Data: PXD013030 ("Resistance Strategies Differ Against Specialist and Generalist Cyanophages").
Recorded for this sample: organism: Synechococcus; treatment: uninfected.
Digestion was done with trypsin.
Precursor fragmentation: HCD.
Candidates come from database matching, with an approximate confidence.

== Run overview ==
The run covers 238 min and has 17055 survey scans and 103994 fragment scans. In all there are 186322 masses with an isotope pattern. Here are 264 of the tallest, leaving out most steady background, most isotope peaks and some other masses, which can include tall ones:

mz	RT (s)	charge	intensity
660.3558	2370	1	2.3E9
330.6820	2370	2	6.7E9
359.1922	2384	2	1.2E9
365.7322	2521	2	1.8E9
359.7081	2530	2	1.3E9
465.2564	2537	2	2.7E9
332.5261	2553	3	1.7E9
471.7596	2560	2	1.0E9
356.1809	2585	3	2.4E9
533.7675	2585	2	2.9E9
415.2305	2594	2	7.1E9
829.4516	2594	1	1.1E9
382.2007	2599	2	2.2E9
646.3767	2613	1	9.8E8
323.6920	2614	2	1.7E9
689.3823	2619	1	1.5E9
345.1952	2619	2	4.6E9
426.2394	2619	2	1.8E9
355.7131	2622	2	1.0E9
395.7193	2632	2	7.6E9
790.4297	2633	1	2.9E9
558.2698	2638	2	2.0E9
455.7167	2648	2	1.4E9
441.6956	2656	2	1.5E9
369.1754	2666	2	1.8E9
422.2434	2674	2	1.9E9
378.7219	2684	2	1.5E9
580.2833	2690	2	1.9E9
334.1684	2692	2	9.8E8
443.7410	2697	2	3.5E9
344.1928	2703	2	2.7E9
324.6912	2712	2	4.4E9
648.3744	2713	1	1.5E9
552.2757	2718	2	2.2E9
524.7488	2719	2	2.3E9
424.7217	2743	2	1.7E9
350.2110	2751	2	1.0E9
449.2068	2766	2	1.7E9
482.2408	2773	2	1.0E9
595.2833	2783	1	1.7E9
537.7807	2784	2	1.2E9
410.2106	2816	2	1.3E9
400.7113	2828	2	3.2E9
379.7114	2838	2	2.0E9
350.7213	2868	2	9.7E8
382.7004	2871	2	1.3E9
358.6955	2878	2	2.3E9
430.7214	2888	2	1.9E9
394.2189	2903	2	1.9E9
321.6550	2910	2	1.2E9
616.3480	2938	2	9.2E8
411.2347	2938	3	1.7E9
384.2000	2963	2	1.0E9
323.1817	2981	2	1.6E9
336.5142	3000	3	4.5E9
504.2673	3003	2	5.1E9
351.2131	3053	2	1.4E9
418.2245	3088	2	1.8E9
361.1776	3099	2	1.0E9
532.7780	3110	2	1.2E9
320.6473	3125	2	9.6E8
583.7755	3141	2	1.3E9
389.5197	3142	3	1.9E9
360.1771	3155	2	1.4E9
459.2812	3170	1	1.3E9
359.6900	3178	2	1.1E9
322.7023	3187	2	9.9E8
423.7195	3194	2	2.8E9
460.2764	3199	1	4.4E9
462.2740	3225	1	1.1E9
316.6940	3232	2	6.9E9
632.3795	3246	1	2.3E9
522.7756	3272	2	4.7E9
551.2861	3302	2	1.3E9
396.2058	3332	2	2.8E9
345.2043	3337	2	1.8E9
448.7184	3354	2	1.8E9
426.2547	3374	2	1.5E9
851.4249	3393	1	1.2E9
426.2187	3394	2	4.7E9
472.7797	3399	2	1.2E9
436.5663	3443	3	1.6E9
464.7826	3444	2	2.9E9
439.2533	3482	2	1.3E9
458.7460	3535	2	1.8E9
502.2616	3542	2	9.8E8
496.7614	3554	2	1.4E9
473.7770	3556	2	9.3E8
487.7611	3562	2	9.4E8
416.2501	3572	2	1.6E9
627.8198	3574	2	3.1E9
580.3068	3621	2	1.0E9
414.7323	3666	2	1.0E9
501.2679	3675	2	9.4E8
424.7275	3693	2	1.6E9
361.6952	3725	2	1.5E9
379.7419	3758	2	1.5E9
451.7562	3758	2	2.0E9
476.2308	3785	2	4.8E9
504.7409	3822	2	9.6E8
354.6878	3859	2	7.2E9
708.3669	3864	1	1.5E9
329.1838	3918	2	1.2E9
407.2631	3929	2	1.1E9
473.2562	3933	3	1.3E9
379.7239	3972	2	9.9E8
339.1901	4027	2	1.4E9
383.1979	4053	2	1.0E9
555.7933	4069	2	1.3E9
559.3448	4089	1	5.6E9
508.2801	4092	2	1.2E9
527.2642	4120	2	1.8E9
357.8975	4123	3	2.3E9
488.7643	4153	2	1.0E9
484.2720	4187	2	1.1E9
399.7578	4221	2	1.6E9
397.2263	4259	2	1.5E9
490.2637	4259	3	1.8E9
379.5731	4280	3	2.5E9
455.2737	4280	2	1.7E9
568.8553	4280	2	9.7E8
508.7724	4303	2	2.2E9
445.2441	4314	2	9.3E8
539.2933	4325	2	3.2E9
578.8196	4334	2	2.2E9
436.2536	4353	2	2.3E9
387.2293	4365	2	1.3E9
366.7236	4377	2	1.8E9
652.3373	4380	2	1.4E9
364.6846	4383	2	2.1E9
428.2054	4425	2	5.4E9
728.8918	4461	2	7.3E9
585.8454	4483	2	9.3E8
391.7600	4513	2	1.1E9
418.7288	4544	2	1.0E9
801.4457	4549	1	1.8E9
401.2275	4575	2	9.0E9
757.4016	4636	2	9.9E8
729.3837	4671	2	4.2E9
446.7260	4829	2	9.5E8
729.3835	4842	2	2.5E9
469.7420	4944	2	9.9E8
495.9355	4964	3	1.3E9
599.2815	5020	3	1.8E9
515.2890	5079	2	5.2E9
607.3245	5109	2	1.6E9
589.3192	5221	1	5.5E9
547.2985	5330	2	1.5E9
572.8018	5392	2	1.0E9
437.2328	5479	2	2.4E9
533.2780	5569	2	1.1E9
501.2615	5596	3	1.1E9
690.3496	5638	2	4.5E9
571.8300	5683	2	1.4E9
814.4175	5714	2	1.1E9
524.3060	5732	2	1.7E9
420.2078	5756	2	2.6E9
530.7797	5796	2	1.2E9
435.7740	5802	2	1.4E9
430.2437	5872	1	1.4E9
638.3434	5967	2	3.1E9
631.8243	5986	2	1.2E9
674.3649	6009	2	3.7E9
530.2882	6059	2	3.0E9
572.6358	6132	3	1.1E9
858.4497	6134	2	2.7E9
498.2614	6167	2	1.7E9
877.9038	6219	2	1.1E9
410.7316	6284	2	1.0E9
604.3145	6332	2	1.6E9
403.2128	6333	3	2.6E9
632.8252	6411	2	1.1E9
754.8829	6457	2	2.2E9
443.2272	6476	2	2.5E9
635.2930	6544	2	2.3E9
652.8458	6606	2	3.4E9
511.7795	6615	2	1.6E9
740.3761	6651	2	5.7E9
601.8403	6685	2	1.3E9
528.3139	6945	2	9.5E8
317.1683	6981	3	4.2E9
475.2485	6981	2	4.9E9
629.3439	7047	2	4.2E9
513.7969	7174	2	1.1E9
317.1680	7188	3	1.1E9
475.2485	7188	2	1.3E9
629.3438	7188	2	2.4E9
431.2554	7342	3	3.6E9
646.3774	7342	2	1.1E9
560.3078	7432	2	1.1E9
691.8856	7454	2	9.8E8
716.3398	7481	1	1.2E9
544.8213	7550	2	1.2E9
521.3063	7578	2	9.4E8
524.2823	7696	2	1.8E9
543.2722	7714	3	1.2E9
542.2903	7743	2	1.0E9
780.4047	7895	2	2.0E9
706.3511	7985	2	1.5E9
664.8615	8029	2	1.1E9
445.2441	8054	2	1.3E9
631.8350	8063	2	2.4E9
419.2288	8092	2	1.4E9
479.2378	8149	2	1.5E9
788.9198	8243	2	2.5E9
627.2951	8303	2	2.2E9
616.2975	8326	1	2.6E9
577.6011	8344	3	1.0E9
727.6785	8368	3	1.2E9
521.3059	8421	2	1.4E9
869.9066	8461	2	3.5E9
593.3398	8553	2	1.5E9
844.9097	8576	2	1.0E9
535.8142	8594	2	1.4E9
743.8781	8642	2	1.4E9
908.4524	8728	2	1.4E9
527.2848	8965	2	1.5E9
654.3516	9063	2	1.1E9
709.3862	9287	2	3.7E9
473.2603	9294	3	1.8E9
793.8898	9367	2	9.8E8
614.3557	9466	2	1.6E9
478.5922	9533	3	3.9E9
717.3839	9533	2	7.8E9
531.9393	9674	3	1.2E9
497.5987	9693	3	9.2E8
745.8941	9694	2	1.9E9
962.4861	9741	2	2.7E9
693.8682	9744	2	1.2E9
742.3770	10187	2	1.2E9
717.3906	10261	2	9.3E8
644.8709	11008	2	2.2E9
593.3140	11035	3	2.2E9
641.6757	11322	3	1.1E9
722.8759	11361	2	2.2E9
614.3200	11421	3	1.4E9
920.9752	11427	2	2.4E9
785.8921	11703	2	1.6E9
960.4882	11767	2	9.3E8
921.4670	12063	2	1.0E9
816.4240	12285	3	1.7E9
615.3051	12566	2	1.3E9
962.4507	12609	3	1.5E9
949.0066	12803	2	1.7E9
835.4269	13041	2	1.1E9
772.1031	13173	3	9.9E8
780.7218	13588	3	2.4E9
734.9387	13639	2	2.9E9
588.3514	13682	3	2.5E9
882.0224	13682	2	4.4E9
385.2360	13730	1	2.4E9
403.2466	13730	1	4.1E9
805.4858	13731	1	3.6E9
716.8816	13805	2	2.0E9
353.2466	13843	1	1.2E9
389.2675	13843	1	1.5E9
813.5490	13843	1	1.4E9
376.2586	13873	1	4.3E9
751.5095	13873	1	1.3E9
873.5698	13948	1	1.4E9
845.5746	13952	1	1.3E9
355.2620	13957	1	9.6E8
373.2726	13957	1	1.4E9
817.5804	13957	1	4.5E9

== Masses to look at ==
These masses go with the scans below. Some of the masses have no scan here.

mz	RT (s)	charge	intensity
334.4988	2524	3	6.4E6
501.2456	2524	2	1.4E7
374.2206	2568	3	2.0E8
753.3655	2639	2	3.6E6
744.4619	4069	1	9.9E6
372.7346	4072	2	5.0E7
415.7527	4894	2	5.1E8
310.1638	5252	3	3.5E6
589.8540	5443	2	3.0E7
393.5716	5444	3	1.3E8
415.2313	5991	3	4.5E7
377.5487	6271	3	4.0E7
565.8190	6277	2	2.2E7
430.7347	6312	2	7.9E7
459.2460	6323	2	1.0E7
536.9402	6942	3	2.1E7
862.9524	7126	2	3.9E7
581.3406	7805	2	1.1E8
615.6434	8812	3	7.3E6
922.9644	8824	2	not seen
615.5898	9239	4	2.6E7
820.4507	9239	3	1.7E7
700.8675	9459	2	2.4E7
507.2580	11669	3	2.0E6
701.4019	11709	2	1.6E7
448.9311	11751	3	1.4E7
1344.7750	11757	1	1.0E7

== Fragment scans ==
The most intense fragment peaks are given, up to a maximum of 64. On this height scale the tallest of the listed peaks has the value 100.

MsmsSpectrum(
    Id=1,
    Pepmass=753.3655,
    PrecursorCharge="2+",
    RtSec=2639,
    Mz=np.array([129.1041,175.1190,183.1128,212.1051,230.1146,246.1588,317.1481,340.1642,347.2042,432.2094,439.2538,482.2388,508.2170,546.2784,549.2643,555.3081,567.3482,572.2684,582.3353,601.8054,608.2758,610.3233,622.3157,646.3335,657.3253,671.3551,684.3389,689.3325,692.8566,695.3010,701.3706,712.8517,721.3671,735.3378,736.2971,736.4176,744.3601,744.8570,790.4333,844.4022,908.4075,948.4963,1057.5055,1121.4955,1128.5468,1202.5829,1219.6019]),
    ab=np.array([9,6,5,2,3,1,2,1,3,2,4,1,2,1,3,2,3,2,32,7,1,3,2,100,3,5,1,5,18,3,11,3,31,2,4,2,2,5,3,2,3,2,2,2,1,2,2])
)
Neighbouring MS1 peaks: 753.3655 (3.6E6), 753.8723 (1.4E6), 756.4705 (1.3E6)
First choice: KGQANVSQM[Oxidation]HYAR [0.90]
What each peak is: [(175.1190, "y1+ +R"), (246.1588, "y2+ +A"), (546.2784, "y4+ +HY"), (908.4075, "y7+ +SQM[Oxidation]"), (1121.4955, "y9+ +NV"), (689.3325, "y12++ +GQA"), (549.2643, "b10++"), (657.3253, "y12-CH4SO++"), (482.2388, "b5-NH3+"), (721.3671, "precursor-CH4SO++"), (744.3601, "precursor-H2O++"), (744.8570, "precursor-NH3++")]

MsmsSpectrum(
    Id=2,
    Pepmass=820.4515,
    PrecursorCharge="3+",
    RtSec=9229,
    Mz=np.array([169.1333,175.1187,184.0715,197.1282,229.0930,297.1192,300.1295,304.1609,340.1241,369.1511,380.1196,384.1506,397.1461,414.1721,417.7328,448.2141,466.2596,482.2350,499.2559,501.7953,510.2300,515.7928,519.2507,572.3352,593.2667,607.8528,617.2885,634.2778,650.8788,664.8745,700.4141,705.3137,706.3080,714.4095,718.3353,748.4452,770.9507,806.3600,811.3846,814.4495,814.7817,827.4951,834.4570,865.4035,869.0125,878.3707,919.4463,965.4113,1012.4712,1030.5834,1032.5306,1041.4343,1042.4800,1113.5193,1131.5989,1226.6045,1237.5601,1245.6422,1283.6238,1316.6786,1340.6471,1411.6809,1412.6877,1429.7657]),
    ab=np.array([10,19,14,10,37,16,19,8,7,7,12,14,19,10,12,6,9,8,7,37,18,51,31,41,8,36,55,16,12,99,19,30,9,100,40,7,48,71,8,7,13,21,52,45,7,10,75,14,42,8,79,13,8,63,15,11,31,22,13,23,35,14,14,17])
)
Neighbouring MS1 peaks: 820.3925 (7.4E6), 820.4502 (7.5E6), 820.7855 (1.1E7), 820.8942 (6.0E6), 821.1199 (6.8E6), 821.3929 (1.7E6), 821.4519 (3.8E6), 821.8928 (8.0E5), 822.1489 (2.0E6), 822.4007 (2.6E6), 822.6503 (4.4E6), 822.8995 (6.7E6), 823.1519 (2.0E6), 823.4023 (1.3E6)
First choice: AVATRPTHPVLANVLLTADAGTDR [0.99]
What each peak is: [(175.1187, "y1+ +R"), (448.2141, "y4+ +GTD"), (519.2507, "y5+ +A"), (634.2778, "y6+ +D"), (705.3137, "y7+ +A"), (806.3600, "y8+ +T"), (919.4463, "y9+ +L"), (1032.5306, "y10+ +L"), (1131.5989, "y11+ +V"), (1245.6422, "y12+ +N"), (1316.6786, "y13+ +A"), (1429.7657, "y14+ +L"), (834.4570, "b8+"), (417.7328, "b8++"), (466.2596, "b9++ +P"), (1030.5834, "b10+ +V"), (515.7928, "b10++"), (572.3352, "b11++ +L"), (607.8528, "b12++ +A"), (664.8745, "b13++ +N"), (714.4095, "b14++ +V"), (770.9507, "b15++ +L"), (827.4951, "b16++ +L"), (869.0125, "b17-H2O++"), (814.4495, "precursor-H2O+++"), (814.7817, "precursor-NH3+++"), (169.1333, "internal PV-CO"), (197.1282, "internal PV")]

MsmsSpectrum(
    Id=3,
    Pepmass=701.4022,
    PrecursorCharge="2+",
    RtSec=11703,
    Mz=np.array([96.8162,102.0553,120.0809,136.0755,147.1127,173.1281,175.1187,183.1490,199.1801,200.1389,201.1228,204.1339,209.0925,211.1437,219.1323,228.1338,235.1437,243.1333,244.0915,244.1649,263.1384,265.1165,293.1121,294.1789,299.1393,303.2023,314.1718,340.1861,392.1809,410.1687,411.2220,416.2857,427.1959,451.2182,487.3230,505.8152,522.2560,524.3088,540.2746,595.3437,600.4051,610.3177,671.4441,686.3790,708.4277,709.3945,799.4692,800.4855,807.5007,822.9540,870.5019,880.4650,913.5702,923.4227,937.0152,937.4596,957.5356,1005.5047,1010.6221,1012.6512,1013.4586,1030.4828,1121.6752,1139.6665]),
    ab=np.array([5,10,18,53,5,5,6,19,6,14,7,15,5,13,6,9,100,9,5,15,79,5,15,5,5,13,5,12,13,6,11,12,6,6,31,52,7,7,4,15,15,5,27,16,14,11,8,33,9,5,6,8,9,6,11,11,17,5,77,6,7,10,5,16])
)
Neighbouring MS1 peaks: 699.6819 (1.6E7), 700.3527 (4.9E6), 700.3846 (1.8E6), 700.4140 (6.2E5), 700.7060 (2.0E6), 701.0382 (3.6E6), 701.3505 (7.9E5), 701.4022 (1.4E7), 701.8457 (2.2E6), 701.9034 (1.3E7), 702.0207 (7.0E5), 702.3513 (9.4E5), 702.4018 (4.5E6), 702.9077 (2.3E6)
First choice: no reliable match

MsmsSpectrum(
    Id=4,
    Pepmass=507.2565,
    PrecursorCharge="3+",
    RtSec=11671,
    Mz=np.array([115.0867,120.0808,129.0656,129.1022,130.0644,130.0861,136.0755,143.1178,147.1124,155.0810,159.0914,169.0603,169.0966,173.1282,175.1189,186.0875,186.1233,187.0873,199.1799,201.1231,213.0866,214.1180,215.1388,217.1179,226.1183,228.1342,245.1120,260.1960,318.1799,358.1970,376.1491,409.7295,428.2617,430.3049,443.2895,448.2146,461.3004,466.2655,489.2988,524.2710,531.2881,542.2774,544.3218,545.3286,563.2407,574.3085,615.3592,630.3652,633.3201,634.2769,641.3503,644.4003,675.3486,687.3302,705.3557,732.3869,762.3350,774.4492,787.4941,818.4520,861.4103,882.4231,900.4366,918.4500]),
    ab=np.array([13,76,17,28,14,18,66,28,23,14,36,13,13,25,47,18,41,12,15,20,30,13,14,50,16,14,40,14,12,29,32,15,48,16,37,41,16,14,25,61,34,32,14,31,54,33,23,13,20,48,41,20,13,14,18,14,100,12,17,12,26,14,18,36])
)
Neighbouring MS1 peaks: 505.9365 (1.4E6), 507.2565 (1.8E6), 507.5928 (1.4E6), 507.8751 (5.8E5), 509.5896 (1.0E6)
First choice: EGWSELLDTWKR [0.90]
What each peak is: [(175.1189, "y1+ +R"), (818.4520, "y6+"), (409.7295, "y6++"), (574.3085, "y9++ +SEL"), (169.0603, "b2-H2O+"), (159.0914, "imm W")]

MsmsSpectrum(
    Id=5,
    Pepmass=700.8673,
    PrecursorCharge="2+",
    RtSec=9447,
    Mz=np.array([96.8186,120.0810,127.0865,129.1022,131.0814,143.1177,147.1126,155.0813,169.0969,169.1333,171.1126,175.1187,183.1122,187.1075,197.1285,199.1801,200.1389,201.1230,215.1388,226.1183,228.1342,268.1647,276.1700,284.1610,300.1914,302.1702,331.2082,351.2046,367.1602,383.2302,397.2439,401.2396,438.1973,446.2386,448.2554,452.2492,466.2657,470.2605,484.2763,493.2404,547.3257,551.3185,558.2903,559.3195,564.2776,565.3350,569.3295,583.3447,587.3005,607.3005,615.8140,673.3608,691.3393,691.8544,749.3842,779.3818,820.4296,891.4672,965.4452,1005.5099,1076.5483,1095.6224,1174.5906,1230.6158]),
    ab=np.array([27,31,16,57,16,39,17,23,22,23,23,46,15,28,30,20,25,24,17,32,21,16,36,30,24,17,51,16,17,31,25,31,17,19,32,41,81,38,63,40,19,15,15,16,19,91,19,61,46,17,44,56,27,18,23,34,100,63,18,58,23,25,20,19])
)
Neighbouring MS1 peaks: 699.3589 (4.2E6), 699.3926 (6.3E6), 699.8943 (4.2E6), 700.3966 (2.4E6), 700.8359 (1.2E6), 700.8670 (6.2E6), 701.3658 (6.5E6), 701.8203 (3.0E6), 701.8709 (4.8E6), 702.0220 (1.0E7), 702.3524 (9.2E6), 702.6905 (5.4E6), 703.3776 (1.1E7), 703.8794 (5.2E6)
First choice: GLGPANAFNLDGVR [0.99]
What each peak is: [(175.1187, "y1+ +R"), (331.2082, "y3+ +GV"), (446.2386, "y4+ +D"), (559.3195, "y5+ +L"), (673.3608, "y6+ +N"), (820.4296, "y7+ +F"), (891.4672, "y8+ +A"), (1005.5099, "y9+ +N"), (1076.5483, "y10+ +A"), (587.3005, "y11++ +P"), (1230.6158, "y12+ +G"), (615.8140, "y12++"), (171.1126, "b2+ +GL"), (228.1342, "b3+ +G"), (607.3005, "y12-NH3++"), (493.2404, "b6-NH3+"), (564.2776, "b7-NH3+"), (143.1177, "a2+"), (200.1389, "a3+"), (226.1183, "internal GPA"), (268.1647, "internal LGP"), (120.0810, "imm F")]

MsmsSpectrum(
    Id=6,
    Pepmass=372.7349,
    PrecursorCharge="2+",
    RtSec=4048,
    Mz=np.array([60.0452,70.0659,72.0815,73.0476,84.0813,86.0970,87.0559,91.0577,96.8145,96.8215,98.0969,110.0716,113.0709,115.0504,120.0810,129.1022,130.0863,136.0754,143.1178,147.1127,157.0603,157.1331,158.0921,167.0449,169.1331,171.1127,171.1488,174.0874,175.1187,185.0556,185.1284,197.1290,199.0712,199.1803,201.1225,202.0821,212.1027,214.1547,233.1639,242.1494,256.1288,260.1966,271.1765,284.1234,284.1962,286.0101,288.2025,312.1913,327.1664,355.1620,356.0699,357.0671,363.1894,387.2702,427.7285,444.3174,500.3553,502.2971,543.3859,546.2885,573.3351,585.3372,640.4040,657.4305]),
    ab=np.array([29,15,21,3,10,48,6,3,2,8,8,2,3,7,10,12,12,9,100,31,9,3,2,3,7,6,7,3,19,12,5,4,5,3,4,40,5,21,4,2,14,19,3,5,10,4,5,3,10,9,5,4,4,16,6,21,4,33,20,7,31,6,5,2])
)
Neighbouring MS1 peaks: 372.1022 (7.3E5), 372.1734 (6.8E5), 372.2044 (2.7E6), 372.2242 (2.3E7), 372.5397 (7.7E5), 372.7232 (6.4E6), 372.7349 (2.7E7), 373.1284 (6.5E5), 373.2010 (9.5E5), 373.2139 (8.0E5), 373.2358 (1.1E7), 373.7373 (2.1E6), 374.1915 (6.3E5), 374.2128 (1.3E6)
First choice: SNVALLK [0.99]
What each peak is: [(147.1127, "y1+ +K"), (260.1966, "y2+ +L"), (444.3174, "y4+ +AL"), (543.3859, "y5+ +V"), (657.4305, "y6+ +N"), (202.0821, "b2+ +SN"), (129.1022, "y1-H2O+"), (130.0863, "y1-NH3+"), (640.4040, "y6-NH3+"), (185.0556, "b2-NH3+"), (284.1234, "b3-NH3+"), (355.1620, "b4-NH3+"), (60.0452, "a1+"), (174.0874, "a2+"), (284.1962, "internal VAL"), (72.0815, "imm V"), (84.0813, "imm K-NH3"), (86.0970, "imm L/I"), (87.0559, "imm N")]

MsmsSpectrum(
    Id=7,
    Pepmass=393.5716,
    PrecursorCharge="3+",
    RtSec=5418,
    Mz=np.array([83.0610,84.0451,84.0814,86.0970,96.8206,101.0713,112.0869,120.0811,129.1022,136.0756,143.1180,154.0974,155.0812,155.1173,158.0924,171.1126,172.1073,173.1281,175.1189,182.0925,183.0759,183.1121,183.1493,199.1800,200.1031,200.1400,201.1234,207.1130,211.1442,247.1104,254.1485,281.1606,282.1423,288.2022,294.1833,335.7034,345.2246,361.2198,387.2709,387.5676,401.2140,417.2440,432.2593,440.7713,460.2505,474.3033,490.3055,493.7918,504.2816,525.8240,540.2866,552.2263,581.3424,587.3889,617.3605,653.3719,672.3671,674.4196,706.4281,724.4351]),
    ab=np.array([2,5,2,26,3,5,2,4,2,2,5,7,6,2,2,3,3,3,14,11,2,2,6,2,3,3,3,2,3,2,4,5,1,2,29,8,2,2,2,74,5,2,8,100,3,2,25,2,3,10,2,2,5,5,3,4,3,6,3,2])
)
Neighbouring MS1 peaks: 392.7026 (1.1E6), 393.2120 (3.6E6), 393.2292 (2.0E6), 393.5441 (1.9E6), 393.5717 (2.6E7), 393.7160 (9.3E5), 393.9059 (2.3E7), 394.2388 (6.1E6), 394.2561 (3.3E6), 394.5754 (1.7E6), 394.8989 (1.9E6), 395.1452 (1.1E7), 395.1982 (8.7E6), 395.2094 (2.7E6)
First choice: QAVPLLRPER [0.99]
What each peak is: [(175.1189, "y1+ +R"), (401.2140, "y3+ +PE"), (335.7034, "y5++ +LR"), (440.7713, "y7++ +PL"), (294.1833, "y7+++"), (490.3055, "y8++ +V"), (525.8240, "y9++ +A"), (200.1031, "b2+ +QA"), (158.0924, "y1-NH3+"), (540.2866, "y4-NH3+"), (653.3719, "y5-NH3+"), (432.2593, "y7-NH3++"), (182.0925, "b2-H2O+"), (183.0759, "b2-NH3+"), (281.1606, "b3-H2O+"), (282.1423, "b3-NH3+"), (493.7918, "b9-H2O++"), (101.0713, "a1+"), (172.1073, "a2+"), (387.5676, "precursor-H2O+++"), (143.1180, "internal AV-CO"), (171.1126, "internal AV"), (183.1493, "internal PL-CO"), (211.1442, "internal PL"), (706.4281, "internal PLLRPE"), (84.0451, "imm E-H2O"), (86.0970, "imm L/I"), (112.0869, "imm R-NH3")]

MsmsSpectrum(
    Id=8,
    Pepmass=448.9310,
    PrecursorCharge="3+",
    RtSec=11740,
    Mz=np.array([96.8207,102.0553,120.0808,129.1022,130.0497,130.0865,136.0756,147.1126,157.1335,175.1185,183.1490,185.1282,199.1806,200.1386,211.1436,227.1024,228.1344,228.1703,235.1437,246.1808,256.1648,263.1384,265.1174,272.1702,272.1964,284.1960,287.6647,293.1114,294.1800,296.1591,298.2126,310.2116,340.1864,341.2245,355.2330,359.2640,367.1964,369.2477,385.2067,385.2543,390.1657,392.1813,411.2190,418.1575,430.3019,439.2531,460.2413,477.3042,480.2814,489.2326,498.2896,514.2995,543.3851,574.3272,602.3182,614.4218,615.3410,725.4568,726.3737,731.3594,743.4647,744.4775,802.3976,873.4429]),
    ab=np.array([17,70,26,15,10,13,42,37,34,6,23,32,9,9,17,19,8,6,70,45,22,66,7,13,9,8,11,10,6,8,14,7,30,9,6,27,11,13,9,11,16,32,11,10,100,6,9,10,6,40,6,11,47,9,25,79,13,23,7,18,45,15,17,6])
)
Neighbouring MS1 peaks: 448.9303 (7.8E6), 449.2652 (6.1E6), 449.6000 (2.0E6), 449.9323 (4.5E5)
First choice: VYEPLEAIALVK [0.99]
What each peak is: [(147.1126, "y1+ +K"), (246.1808, "y2+ +V"), (359.2640, "y3+ +L"), (430.3019, "y4+ +A"), (543.3851, "y5+ +I"), (272.1964, "y5++"), (614.4218, "y6+ +A"), (743.4647, "y7+ +E"), (477.3042, "y9++ +PL"), (263.1384, "b2+ +VY"), (392.1813, "b3+ +E"), (489.2326, "b4+ +P"), (602.3182, "b5+ +L"), (731.3594, "b6+ +E"), (802.3976, "b7+ +A"), (129.1022, "y1-H2O+"), (130.0865, "y1-NH3+"), (228.1703, "y2-H2O+"), (725.4568, "y7-H2O+"), (235.1437, "a2+"), (157.1335, "internal AI-CO"), (183.1490, "internal PL-CO"), (185.1282, "internal AI"), (211.1436, "internal PL"), (227.1024, "internal EP"), (256.1648, "internal AIA"), (265.1174, "internal YE-CO"), (284.1960, "internal ALV"), (293.1114, "internal YE"), (298.2126, "internal IAL"), (340.1864, "internal EPL"), (369.2477, "internal AIAL"), (385.2067, "internal EAIA"), (390.1657, "internal YEP"), (102.0553, "imm E"), (136.0756, "imm Y")]

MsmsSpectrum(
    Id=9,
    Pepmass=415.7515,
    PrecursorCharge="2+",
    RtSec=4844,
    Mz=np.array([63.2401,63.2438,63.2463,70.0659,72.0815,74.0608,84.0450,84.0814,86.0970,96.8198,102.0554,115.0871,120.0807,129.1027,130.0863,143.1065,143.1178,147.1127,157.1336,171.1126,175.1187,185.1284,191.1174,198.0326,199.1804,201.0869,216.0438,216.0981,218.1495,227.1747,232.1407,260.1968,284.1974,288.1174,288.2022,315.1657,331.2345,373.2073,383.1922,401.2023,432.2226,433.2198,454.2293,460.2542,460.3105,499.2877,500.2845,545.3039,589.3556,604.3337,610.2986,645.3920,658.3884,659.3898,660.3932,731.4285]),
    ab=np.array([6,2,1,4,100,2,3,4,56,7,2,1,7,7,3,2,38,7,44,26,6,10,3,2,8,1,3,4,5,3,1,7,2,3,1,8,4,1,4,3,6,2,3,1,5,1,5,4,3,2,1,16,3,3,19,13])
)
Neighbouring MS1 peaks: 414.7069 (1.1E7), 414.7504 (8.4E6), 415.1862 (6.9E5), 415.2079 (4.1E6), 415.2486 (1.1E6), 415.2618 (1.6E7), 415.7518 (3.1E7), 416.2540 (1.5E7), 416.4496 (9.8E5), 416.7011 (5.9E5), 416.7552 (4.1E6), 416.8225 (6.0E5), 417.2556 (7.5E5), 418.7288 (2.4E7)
First choice: VAAESILK [0.99]
What each peak is: [(147.1127, "y1+ +K"), (260.1968, "y2+ +L"), (460.3105, "y4+ +SI"), (589.3556, "y5+ +E"), (660.3932, "y6+ +A"), (731.4285, "y7+ +A"), (171.1126, "b2+ +VA"), (129.1027, "y1-H2O+"), (130.0863, "y1-NH3+"), (143.1178, "a2+"), (199.1804, "internal IL-CO"), (201.0869, "internal AE"), (227.1747, "internal IL"), (288.1174, "internal AES"), (401.2023, "internal AESI"), (72.0815, "imm V"), (84.0450, "imm E-H2O"), (84.0814, "imm K-NH3"), (86.0970, "imm L/I"), (102.0554, "imm E")]

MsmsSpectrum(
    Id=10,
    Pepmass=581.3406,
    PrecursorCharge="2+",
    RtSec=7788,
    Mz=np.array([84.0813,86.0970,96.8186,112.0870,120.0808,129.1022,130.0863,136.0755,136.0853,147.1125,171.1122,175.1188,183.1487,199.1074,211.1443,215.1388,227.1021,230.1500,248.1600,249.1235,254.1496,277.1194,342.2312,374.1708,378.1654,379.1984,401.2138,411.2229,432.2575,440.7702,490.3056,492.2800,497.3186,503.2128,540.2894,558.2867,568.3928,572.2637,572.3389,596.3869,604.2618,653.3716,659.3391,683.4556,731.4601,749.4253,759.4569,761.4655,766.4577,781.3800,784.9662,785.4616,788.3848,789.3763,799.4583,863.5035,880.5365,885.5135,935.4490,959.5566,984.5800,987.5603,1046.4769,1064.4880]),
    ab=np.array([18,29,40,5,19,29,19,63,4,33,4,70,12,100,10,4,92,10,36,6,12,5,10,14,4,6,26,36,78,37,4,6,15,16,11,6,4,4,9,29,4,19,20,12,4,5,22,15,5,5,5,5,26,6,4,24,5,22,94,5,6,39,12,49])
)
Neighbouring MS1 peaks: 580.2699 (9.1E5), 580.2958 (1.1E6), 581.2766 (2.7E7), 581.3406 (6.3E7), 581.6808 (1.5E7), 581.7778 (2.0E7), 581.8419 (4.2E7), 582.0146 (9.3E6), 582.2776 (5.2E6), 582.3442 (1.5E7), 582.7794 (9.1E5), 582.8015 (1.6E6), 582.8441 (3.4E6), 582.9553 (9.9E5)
Relative to scan 7, the neutral mass is about 17.03 Da lighter. Recurring here: scan 7's y1+, y3+, y7++ and y8++.
First choice: [Gln->pyro-Glu]-QAVPLLRPER [0.99]
What each peak is: [(175.1188, "y1+ +R"), (401.2138, "y3+ +PE"), (880.5365, "y7+"), (440.7702, "y7++"), (490.3056, "y8++ +V"), (379.1984, "b4+"), (492.2800, "b5+ +L"), (761.4655, "b7+ +LR"), (987.5603, "b9+ +PE"), (540.2894, "y4-NH3+"), (653.3716, "y5-NH3+"), (766.4577, "y6-NH3+"), (863.5035, "y7-NH3+"), (432.2575, "y7-NH3++"), (254.1496, "a3+"), (572.3389, "precursor-H2O++"), (86.0970, "imm L/I"), (112.0870, "imm R-NH3")]

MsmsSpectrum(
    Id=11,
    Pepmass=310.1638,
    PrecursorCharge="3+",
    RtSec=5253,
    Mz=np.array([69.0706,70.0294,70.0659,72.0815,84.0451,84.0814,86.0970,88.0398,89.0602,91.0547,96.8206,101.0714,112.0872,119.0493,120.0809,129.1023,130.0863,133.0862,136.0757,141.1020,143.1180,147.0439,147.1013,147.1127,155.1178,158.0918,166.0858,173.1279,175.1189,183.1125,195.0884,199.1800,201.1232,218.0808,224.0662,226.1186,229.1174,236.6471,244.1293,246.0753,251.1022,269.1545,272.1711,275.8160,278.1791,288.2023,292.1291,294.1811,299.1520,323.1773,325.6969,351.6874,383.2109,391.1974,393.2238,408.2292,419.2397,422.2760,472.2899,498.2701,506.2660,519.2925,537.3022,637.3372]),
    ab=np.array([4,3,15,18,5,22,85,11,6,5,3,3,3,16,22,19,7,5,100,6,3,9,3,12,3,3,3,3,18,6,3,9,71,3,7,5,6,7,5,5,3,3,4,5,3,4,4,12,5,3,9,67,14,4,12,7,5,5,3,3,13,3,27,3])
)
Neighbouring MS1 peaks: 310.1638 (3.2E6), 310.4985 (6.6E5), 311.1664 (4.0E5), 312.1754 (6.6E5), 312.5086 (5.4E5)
First choice: YDIDKFK [0.99]
What each peak is: [(147.1127, "y1+ +K"), (294.1811, "y2+ +F"), (422.2760, "y3+ +K"), (537.3022, "y4+ +D"), (269.1545, "y4++"), (325.6969, "y5++ +I"), (383.2109, "y6++ +D"), (129.1023, "y1-H2O+"), (130.0863, "y1-NH3+"), (519.2925, "y4-H2O+"), (251.1022, "a2+"), (391.1974, "internal DKF"), (84.0814, "imm K-NH3"), (86.0970, "imm L/I"), (88.0398, "imm D"), (120.0809, "imm F"), (136.0757, "imm Y")]

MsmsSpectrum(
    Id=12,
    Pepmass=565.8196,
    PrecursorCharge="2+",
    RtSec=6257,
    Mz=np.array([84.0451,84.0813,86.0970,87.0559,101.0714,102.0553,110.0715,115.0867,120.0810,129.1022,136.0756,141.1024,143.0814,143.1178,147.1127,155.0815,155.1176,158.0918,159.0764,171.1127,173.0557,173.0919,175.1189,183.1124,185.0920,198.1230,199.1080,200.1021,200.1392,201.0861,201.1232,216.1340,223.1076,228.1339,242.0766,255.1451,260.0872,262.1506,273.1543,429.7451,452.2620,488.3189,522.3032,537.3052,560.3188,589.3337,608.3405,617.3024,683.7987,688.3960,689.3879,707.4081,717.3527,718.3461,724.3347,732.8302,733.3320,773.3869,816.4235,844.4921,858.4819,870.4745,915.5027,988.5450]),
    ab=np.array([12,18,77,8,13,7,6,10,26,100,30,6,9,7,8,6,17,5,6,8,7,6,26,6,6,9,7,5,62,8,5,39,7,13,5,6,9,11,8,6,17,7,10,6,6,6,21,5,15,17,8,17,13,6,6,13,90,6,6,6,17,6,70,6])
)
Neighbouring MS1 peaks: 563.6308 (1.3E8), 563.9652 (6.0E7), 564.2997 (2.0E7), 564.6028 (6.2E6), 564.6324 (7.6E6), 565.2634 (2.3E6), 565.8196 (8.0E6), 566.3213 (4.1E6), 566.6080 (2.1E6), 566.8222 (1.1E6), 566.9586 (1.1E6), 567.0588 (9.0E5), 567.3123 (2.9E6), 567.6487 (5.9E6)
First choice: SKGPSWVTLR [0.99]
What each peak is: [(175.1189, "y1+ +R"), (488.3189, "y4+ +VTL"), (858.4819, "y7+ +PSW"), (429.7451, "y7++"), (915.5027, "y8+ +G"), (522.3032, "y9++ +K"), (216.1340, "b2+ +SK"), (273.1543, "b3+ +G"), (158.0918, "y1-NH3+"), (198.1230, "b2-H2O+"), (199.1080, "b2-NH3+"), (255.1451, "b3-H2O+"), (84.0813, "imm K-NH3"), (86.0970, "imm L/I")]

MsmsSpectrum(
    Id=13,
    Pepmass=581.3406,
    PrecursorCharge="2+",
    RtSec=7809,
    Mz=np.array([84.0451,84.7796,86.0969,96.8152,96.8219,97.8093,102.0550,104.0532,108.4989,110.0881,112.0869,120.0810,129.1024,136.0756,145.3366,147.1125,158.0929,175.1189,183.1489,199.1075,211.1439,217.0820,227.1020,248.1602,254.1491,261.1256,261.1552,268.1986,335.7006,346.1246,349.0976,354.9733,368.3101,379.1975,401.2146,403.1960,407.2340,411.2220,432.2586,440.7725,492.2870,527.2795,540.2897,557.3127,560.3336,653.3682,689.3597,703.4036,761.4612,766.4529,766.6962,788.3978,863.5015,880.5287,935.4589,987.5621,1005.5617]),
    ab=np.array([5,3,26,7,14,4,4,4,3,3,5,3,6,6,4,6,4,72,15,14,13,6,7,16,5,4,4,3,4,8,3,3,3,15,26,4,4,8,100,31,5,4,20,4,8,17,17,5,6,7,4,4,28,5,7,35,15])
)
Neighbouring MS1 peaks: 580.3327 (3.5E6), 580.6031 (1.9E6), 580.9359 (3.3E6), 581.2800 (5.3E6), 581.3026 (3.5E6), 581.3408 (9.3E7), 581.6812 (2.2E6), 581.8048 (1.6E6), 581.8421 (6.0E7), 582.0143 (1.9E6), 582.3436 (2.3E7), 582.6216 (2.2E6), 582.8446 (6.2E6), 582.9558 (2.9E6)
The same precursor as scan 10 and at about the same time. The peaks in common include scan 10's b4+, b5+, b7+, b9+, y1+, y3+, y7+ and y7++.
First choice: [Gln->pyro-Glu]-QAVPLLRPER [0.99]
What each peak is: [(175.1189, "y1+ +R"), (401.2146, "y3+ +PE"), (557.3127, "y4+ +R"), (335.7006, "y5++ +L"), (880.5287, "y7+ +PL"), (440.7725, "y7++"), (379.1975, "b4+"), (492.2870, "b5+ +L"), (761.4612, "b7+ +LR"), (987.5621, "b9+ +PE"), (158.0929, "y1-NH3+"), (540.2897, "y4-NH3+"), (653.3682, "y5-NH3+"), (766.4529, "y6-NH3+"), (863.5015, "y7-NH3+"), (432.2586, "y7-NH3++"), (84.0451, "a1+"), (254.1491, "a3+"), (183.1489, "internal PL-CO"), (199.1075, "internal PE-CO"), (211.1439, "internal PL"), (227.1020, "internal PE"), (86.0969, "imm L/I"), (102.0550, "imm E"), (112.0869, "imm R-NH3")]

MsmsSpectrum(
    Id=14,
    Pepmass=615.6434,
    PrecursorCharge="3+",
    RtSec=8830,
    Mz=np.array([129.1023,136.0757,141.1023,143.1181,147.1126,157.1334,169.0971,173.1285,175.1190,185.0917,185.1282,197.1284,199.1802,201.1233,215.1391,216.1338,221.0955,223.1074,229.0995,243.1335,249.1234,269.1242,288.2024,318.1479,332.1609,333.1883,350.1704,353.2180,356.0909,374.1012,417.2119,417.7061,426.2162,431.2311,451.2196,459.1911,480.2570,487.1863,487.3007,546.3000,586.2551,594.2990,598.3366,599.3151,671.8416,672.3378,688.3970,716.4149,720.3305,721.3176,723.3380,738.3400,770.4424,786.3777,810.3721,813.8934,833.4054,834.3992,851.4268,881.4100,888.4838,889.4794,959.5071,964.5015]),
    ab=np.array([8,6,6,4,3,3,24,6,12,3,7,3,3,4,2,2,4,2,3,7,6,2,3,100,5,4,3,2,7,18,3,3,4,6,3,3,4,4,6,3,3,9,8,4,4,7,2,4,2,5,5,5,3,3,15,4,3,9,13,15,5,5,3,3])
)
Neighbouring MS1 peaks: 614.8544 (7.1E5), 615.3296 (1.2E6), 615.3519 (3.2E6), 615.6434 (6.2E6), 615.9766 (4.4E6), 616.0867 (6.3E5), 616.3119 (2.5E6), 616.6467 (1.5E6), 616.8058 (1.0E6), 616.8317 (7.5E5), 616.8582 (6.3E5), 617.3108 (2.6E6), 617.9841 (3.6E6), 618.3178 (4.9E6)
First choice: QETHLELIASENFASR [0.99]
What each peak is: [(175.1190, "y1+ +R"), (333.1883, "y3+ +AS"), (480.2570, "y4+ +F"), (594.2990, "y5+ +N"), (723.3380, "y6+ +E"), (810.3721, "y7+ +S"), (881.4100, "y8+ +A"), (738.3400, "b6+"), (851.4268, "b7+ +L"), (426.2162, "b7++"), (964.5015, "b8+ +I"), (720.3305, "b6-H2O+"), (721.3176, "b6-NH3+"), (833.4054, "b7-H2O+"), (834.3992, "b7-NH3+"), (417.2119, "b7-H2O++"), (417.7061, "b7-NH3++")]

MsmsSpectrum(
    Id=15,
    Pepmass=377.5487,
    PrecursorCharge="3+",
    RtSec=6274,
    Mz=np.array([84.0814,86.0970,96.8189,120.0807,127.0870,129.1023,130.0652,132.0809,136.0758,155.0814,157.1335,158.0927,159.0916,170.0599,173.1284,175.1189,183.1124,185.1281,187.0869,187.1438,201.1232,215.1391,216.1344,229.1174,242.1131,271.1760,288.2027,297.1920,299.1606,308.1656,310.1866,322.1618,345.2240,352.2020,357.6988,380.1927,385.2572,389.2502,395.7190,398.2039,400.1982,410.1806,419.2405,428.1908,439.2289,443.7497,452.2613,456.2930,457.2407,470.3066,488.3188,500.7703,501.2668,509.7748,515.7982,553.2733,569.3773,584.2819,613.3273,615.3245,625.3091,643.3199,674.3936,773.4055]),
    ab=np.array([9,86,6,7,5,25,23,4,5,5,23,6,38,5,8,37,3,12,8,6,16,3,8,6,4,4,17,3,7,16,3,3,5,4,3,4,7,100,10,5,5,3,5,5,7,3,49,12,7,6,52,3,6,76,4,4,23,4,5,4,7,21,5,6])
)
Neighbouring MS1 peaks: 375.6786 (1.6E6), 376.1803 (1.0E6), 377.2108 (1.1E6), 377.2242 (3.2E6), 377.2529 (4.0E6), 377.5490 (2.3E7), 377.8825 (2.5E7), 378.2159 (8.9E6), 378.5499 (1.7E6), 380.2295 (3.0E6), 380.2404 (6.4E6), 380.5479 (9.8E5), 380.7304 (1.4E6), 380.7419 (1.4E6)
Same neutral mass as scan 12, at another charge and at about the same time. Shared peaks include that scan's b2+, y1+ and y4+.
First choice: SKGPSWVTLR [0.99]
What each peak is: [(175.1189, "y1+ +R"), (288.2027, "y2+ +L"), (389.2502, "y3+ +T"), (488.3188, "y4+ +V"), (674.3936, "y5+ +W"), (216.1344, "b2+ +SK"), (457.2407, "b5+ +GPS"), (643.3199, "b6+ +W"), (322.1618, "b6++"), (158.0927, "y1-NH3+"), (271.1760, "y2-NH3+"), (470.3066, "y4-H2O+"), (439.2289, "b5-H2O+"), (625.3091, "b6-H2O+"), (615.3245, "a6+"), (127.0870, "internal GP-CO"), (155.0814, "internal GP"), (173.1284, "internal VT-CO"), (183.1124, "internal VT-H2O"), (187.1438, "internal TL-CO"), (201.1232, "internal VT"), (215.1391, "internal TL"), (242.1131, "internal GPS"), (428.1908, "internal GPSW"), (84.0814, "imm K-NH3"), (86.0970, "imm L/I"), (159.0916, "imm W")]

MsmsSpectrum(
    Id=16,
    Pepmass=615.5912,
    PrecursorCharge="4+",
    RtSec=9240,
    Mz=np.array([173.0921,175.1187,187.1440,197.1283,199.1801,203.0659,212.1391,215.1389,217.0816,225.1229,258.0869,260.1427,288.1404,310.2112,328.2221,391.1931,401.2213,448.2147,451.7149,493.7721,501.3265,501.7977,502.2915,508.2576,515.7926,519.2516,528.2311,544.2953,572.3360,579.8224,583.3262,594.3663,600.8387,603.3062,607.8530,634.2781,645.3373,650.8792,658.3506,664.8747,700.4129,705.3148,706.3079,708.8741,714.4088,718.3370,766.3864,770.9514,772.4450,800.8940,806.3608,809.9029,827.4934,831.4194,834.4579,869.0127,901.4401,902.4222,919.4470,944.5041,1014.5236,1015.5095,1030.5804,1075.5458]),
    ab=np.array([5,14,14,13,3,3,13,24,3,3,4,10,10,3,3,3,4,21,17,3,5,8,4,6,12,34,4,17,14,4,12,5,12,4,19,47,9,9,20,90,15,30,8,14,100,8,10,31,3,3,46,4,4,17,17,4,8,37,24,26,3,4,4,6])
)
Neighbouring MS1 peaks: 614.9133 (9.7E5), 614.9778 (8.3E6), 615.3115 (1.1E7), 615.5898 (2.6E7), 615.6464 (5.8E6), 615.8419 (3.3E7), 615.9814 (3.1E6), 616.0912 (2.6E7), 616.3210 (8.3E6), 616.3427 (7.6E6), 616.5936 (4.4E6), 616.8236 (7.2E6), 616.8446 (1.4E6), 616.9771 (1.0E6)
Same neutral mass as scan 2, at another charge and at about the same time. Shared peaks include scan 2's b16++, y1+, y4+, y5+, y6+, y7+, y8+ and y9+.
First choice: AVATRPTHPVLANVLLTADAGTDR [0.99]
What each peak is: [(175.1187, "y1+ +R"), (391.1931, "y3+ +TD"), (448.2147, "y4+ +G"), (519.2516, "y5+ +A"), (634.2781, "y6+ +D"), (705.3148, "y7+ +A"), (806.3608, "y8+ +T"), (919.4470, "y9+ +L"), (834.4579, "b8+"), (1030.5804, "b10+ +PV"), (515.7926, "b10++"), (572.3360, "b11++ +L"), (607.8530, "b12++ +A"), (664.8747, "b13++ +N"), (714.4088, "b14++ +V"), (770.9514, "b15++ +L"), (827.4934, "b16++ +L"), (901.4401, "y9-H2O+"), (902.4222, "y9-NH3+"), (451.7149, "y9-NH3++"), (1014.5236, "y10-H2O+"), (1015.5095, "y10-NH3+"), (508.2576, "y10-NH3++"), (869.0127, "b17-H2O++"), (173.0921, "internal AT"), (187.1440, "internal LT-CO"), (197.1283, "internal PV"), (215.1389, "internal LT"), (217.0816, "internal TD"), (310.2112, "internal PVL"), (328.2221, "internal LLT")]

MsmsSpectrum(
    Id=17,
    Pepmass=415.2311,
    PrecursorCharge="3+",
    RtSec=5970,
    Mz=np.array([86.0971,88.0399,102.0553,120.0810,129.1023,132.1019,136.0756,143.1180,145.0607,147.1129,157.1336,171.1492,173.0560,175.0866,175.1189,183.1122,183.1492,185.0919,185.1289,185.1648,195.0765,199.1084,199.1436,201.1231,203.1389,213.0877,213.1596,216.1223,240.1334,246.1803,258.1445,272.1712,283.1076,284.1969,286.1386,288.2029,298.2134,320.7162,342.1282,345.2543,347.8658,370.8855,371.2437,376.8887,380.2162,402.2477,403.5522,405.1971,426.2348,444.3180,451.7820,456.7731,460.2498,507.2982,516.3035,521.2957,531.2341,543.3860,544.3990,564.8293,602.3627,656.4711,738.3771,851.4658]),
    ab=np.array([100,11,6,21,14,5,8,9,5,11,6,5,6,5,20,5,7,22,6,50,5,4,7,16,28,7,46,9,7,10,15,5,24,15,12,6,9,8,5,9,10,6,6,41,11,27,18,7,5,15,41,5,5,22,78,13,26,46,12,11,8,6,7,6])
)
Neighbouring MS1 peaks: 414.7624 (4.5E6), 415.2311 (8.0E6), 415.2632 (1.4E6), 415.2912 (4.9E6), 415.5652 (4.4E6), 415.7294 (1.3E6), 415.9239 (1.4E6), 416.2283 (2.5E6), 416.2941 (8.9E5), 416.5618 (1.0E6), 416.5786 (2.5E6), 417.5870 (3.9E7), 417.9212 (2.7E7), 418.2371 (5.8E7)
First choice: DPEVYIRPVR [0.99]
What each peak is: [(175.1189, "y1+ +R"), (371.2437, "y3+ +PV"), (320.7162, "y5++ +IR"), (402.2477, "y6++ +Y"), (451.7820, "y7++ +V"), (516.3035, "y8++ +E"), (564.8293, "y9++ +P"), (376.8887, "y9+++"), (213.0877, "b2+ +DP"), (342.1282, "b3+ +E"), (507.2982, "y8-H2O++"), (195.0765, "b2-H2O+"), (88.0399, "a1+"), (185.0919, "a2+"), (86.0971, "imm L/I"), (102.0553, "imm E"), (136.0756, "imm Y")]

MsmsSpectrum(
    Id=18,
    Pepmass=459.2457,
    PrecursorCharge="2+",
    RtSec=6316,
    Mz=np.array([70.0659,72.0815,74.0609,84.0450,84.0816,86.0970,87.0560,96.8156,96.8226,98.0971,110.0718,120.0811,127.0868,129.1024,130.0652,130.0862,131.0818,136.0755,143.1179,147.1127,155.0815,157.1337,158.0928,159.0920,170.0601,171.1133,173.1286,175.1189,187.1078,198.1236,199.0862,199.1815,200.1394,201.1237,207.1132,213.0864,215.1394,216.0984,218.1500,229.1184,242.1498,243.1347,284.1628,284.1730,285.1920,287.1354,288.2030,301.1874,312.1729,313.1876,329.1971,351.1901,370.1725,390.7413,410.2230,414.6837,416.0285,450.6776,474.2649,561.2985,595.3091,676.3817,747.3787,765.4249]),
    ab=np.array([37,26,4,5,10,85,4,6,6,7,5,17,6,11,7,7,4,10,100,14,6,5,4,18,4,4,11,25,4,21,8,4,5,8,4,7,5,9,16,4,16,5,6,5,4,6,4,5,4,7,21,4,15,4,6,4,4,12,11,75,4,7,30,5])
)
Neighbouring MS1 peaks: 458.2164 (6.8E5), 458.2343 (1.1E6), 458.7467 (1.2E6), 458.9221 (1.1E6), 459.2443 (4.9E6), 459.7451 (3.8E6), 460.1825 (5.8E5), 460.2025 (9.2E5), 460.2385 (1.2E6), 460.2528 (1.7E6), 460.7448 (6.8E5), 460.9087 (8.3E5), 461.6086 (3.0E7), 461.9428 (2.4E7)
First choice: [Carbamidomethyl]-LWSGLER [0.90]
What each peak is: [(175.1189, "y1+ +R"), (474.2649, "y4+ +GLE"), (561.2985, "y5+ +S"), (747.3787, "y6+ +W"), (171.1133, "b1+ +[Carbamidomethyl]-L"), (158.0928, "y1-NH3+"), (287.1354, "y2-NH3+"), (143.1179, "a1+"), (329.1971, "a2+"), (215.1394, "internal LE-CO"), (243.1347, "internal LE"), (84.0450, "imm E-H2O"), (86.0970, "imm L/I"), (159.0920, "imm W")]

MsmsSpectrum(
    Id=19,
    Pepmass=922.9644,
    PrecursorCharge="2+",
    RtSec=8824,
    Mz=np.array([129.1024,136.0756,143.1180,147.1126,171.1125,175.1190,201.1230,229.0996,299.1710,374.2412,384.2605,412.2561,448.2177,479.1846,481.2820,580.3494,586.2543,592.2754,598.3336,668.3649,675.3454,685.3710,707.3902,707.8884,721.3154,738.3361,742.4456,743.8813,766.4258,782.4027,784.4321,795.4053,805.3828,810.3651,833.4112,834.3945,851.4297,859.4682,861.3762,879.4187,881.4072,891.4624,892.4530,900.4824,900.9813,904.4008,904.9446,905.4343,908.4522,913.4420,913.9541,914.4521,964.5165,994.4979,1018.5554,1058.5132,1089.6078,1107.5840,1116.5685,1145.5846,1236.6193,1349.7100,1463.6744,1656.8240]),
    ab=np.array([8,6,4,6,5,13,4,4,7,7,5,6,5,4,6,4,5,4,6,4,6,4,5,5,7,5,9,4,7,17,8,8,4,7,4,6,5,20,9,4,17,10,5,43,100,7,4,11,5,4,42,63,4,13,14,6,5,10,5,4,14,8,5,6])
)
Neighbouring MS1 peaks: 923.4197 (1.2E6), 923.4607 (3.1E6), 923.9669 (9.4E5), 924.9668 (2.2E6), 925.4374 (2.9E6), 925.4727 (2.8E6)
The same neutral mass as scan 14, at another charge and at about the same time. Recurring here: that scan's b6+, b7+, b8+, y1+, y7+ and y8+.
First choice: QETHLELIASENFASR [0.99]
What each peak is: [(175.1190, "y1+ +R"), (810.3651, "y7+"), (881.4072, "y8+ +A"), (994.4979, "y9+ +I"), (1107.5840, "y10+ +L"), (1236.6193, "y11+ +E"), (1349.7100, "y12+ +L"), (675.3454, "y12++"), (743.8813, "y13++ +H"), (738.3361, "b6+"), (851.4297, "b7+ +L"), (964.5165, "b8+ +I"), (479.1846, "b4-NH3+"), (592.2754, "b5-NH3+"), (721.3154, "b6-NH3+"), (833.4112, "b7-H2O+"), (834.3945, "b7-NH3+"), (913.9541, "precursor-H2O++"), (914.4521, "precursor-NH3++")]

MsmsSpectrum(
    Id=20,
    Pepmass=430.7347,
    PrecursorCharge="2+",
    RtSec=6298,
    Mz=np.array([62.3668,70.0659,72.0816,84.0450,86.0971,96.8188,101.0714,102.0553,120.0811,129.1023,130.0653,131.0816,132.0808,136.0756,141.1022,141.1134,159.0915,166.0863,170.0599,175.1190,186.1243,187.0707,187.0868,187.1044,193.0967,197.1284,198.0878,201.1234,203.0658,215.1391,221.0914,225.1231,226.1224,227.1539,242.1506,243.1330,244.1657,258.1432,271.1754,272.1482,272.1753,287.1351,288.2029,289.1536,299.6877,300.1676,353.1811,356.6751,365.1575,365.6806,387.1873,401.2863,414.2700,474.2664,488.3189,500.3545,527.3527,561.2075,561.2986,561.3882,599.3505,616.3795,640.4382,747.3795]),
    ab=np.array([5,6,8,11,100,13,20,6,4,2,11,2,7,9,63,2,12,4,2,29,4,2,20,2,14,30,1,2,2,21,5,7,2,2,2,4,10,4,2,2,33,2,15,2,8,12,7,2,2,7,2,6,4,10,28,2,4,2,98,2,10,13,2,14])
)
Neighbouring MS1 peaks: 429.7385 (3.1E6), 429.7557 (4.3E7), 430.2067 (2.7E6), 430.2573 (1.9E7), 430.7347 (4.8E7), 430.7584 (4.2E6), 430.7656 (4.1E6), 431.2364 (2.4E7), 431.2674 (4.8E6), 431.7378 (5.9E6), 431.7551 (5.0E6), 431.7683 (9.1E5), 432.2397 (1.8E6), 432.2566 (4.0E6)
Relative to scan 18, this peptide measures about 57.02 Da lighter. The peaks in common include that scan's y1+, y4+, y5+ and y6+.
First choice: LWSGLER [0.90]
What each peak is: [(175.1190, "y1+ +R"), (474.2664, "y4+ +GLE"), (561.2986, "y5+ +S"), (747.3795, "y6+ +W"), (300.1676, "b2+ +LW"), (287.1351, "y2-NH3+"), (272.1482, "y5-H2O++"), (365.6806, "y6-NH3++"), (272.1753, "a2+"), (215.1391, "internal LE-CO"), (225.1231, "internal LE-H2O"), (243.1330, "internal LE"), (258.1432, "internal SGL"), (387.1873, "internal SGLE"), (84.0450, "imm E-H2O"), (86.0971, "imm L/I"), (102.0553, "imm E"), (159.0915, "imm W")]

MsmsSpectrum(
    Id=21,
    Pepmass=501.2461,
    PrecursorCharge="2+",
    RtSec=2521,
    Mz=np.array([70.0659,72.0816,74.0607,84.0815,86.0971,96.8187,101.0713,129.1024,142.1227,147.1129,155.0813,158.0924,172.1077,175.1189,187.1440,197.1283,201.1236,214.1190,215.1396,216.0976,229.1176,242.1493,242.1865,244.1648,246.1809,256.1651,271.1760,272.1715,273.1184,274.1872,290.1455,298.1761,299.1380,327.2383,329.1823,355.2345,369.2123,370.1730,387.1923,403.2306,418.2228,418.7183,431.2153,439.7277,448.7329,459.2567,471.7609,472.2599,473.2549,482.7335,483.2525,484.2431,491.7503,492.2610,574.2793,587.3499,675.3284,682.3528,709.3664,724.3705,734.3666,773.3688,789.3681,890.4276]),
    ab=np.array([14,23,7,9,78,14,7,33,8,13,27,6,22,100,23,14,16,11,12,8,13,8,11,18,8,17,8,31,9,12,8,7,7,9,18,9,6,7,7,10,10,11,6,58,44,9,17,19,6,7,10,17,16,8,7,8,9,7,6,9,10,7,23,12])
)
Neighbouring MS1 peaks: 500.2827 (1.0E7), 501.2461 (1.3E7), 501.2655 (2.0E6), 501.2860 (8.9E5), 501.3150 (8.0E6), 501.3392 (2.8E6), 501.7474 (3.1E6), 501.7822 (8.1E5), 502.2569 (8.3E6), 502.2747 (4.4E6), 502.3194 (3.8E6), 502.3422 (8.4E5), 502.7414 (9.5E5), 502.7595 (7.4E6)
First choice: VEASM[Oxidation]GHVR [0.95]
What each peak is: [(175.1189, "y1+ +R"), (274.1872, "y2+ +V"), (773.3688, "y7+"), (229.1176, "b2+ +VE"), (387.1923, "b4+ +AS"), (158.0924, "y1-NH3+"), (201.1236, "a2+"), (72.0816, "imm V")]

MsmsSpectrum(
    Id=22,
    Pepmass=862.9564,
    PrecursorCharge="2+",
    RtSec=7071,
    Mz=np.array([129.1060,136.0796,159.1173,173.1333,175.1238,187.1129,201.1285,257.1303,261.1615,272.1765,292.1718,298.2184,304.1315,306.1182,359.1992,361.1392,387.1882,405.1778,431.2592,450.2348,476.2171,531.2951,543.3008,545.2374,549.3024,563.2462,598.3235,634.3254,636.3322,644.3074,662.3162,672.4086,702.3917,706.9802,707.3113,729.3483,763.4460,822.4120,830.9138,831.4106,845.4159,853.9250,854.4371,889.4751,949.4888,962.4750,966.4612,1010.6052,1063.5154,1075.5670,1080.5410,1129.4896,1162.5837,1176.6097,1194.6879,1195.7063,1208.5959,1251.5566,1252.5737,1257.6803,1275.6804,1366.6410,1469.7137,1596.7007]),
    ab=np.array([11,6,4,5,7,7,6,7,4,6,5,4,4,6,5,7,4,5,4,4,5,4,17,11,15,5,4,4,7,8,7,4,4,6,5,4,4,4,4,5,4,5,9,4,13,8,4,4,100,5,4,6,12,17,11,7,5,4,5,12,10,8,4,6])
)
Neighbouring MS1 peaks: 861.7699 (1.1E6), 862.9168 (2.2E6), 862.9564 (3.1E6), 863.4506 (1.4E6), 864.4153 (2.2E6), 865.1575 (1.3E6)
First choice: ASYKVTLVSESEGLNK [0.90]
What each peak is: [(431.2592, "y4+"), (962.4750, "y9+"), (1075.5670, "y10+ +L"), (1176.6097, "y11+ +T"), (1275.6804, "y12+ +V"), (702.3917, "y13++ +K"), (450.2348, "b4+"), (549.3024, "b5+ +V"), (1257.6803, "y12-H2O+"), (304.1315, "b3-H2O+"), (531.2951, "b5-H2O+"), (854.4371, "precursor-NH3++"), (387.1882, "internal SEGL")]

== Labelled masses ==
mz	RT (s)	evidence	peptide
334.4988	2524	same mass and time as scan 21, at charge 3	VEASM[Oxidation]GHVR
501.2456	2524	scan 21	VEASM[Oxidation]GHVR
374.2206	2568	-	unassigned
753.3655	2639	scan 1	KGQANVSQM[Oxidation]HYAR
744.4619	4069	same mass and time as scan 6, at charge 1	SNVALLK
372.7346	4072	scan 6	SNVALLK
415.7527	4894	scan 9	VAAESILK
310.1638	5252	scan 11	YDIDKFK
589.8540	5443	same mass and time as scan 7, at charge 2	QAVPLLRPER
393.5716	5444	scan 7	QAVPLLRPER
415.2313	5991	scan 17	DPEVYIRPVR
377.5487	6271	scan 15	SKGPSWVTLR
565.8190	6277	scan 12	SKGPSWVTLR
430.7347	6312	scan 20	LWSGLER
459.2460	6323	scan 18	[Carbamidomethyl]-LWSGLER
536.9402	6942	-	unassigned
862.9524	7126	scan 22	ASYKVTLVSESEGLNK
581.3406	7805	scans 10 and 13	[Gln->pyro-Glu]-QAVPLLRPER
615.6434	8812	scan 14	QETHLELIASENFASR
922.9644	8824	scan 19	QETHLELIASENFASR
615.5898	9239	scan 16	AVATRPTHPVLANVLLTADAGTDR
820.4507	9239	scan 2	AVATRPTHPVLANVLLTADAGTDR
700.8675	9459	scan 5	GLGPANAFNLDGVR
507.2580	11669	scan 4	EGWSELLDTWKR
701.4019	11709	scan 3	unassigned
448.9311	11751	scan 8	VYEPLEAIALVK
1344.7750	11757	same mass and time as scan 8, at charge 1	VYEPLEAIALVK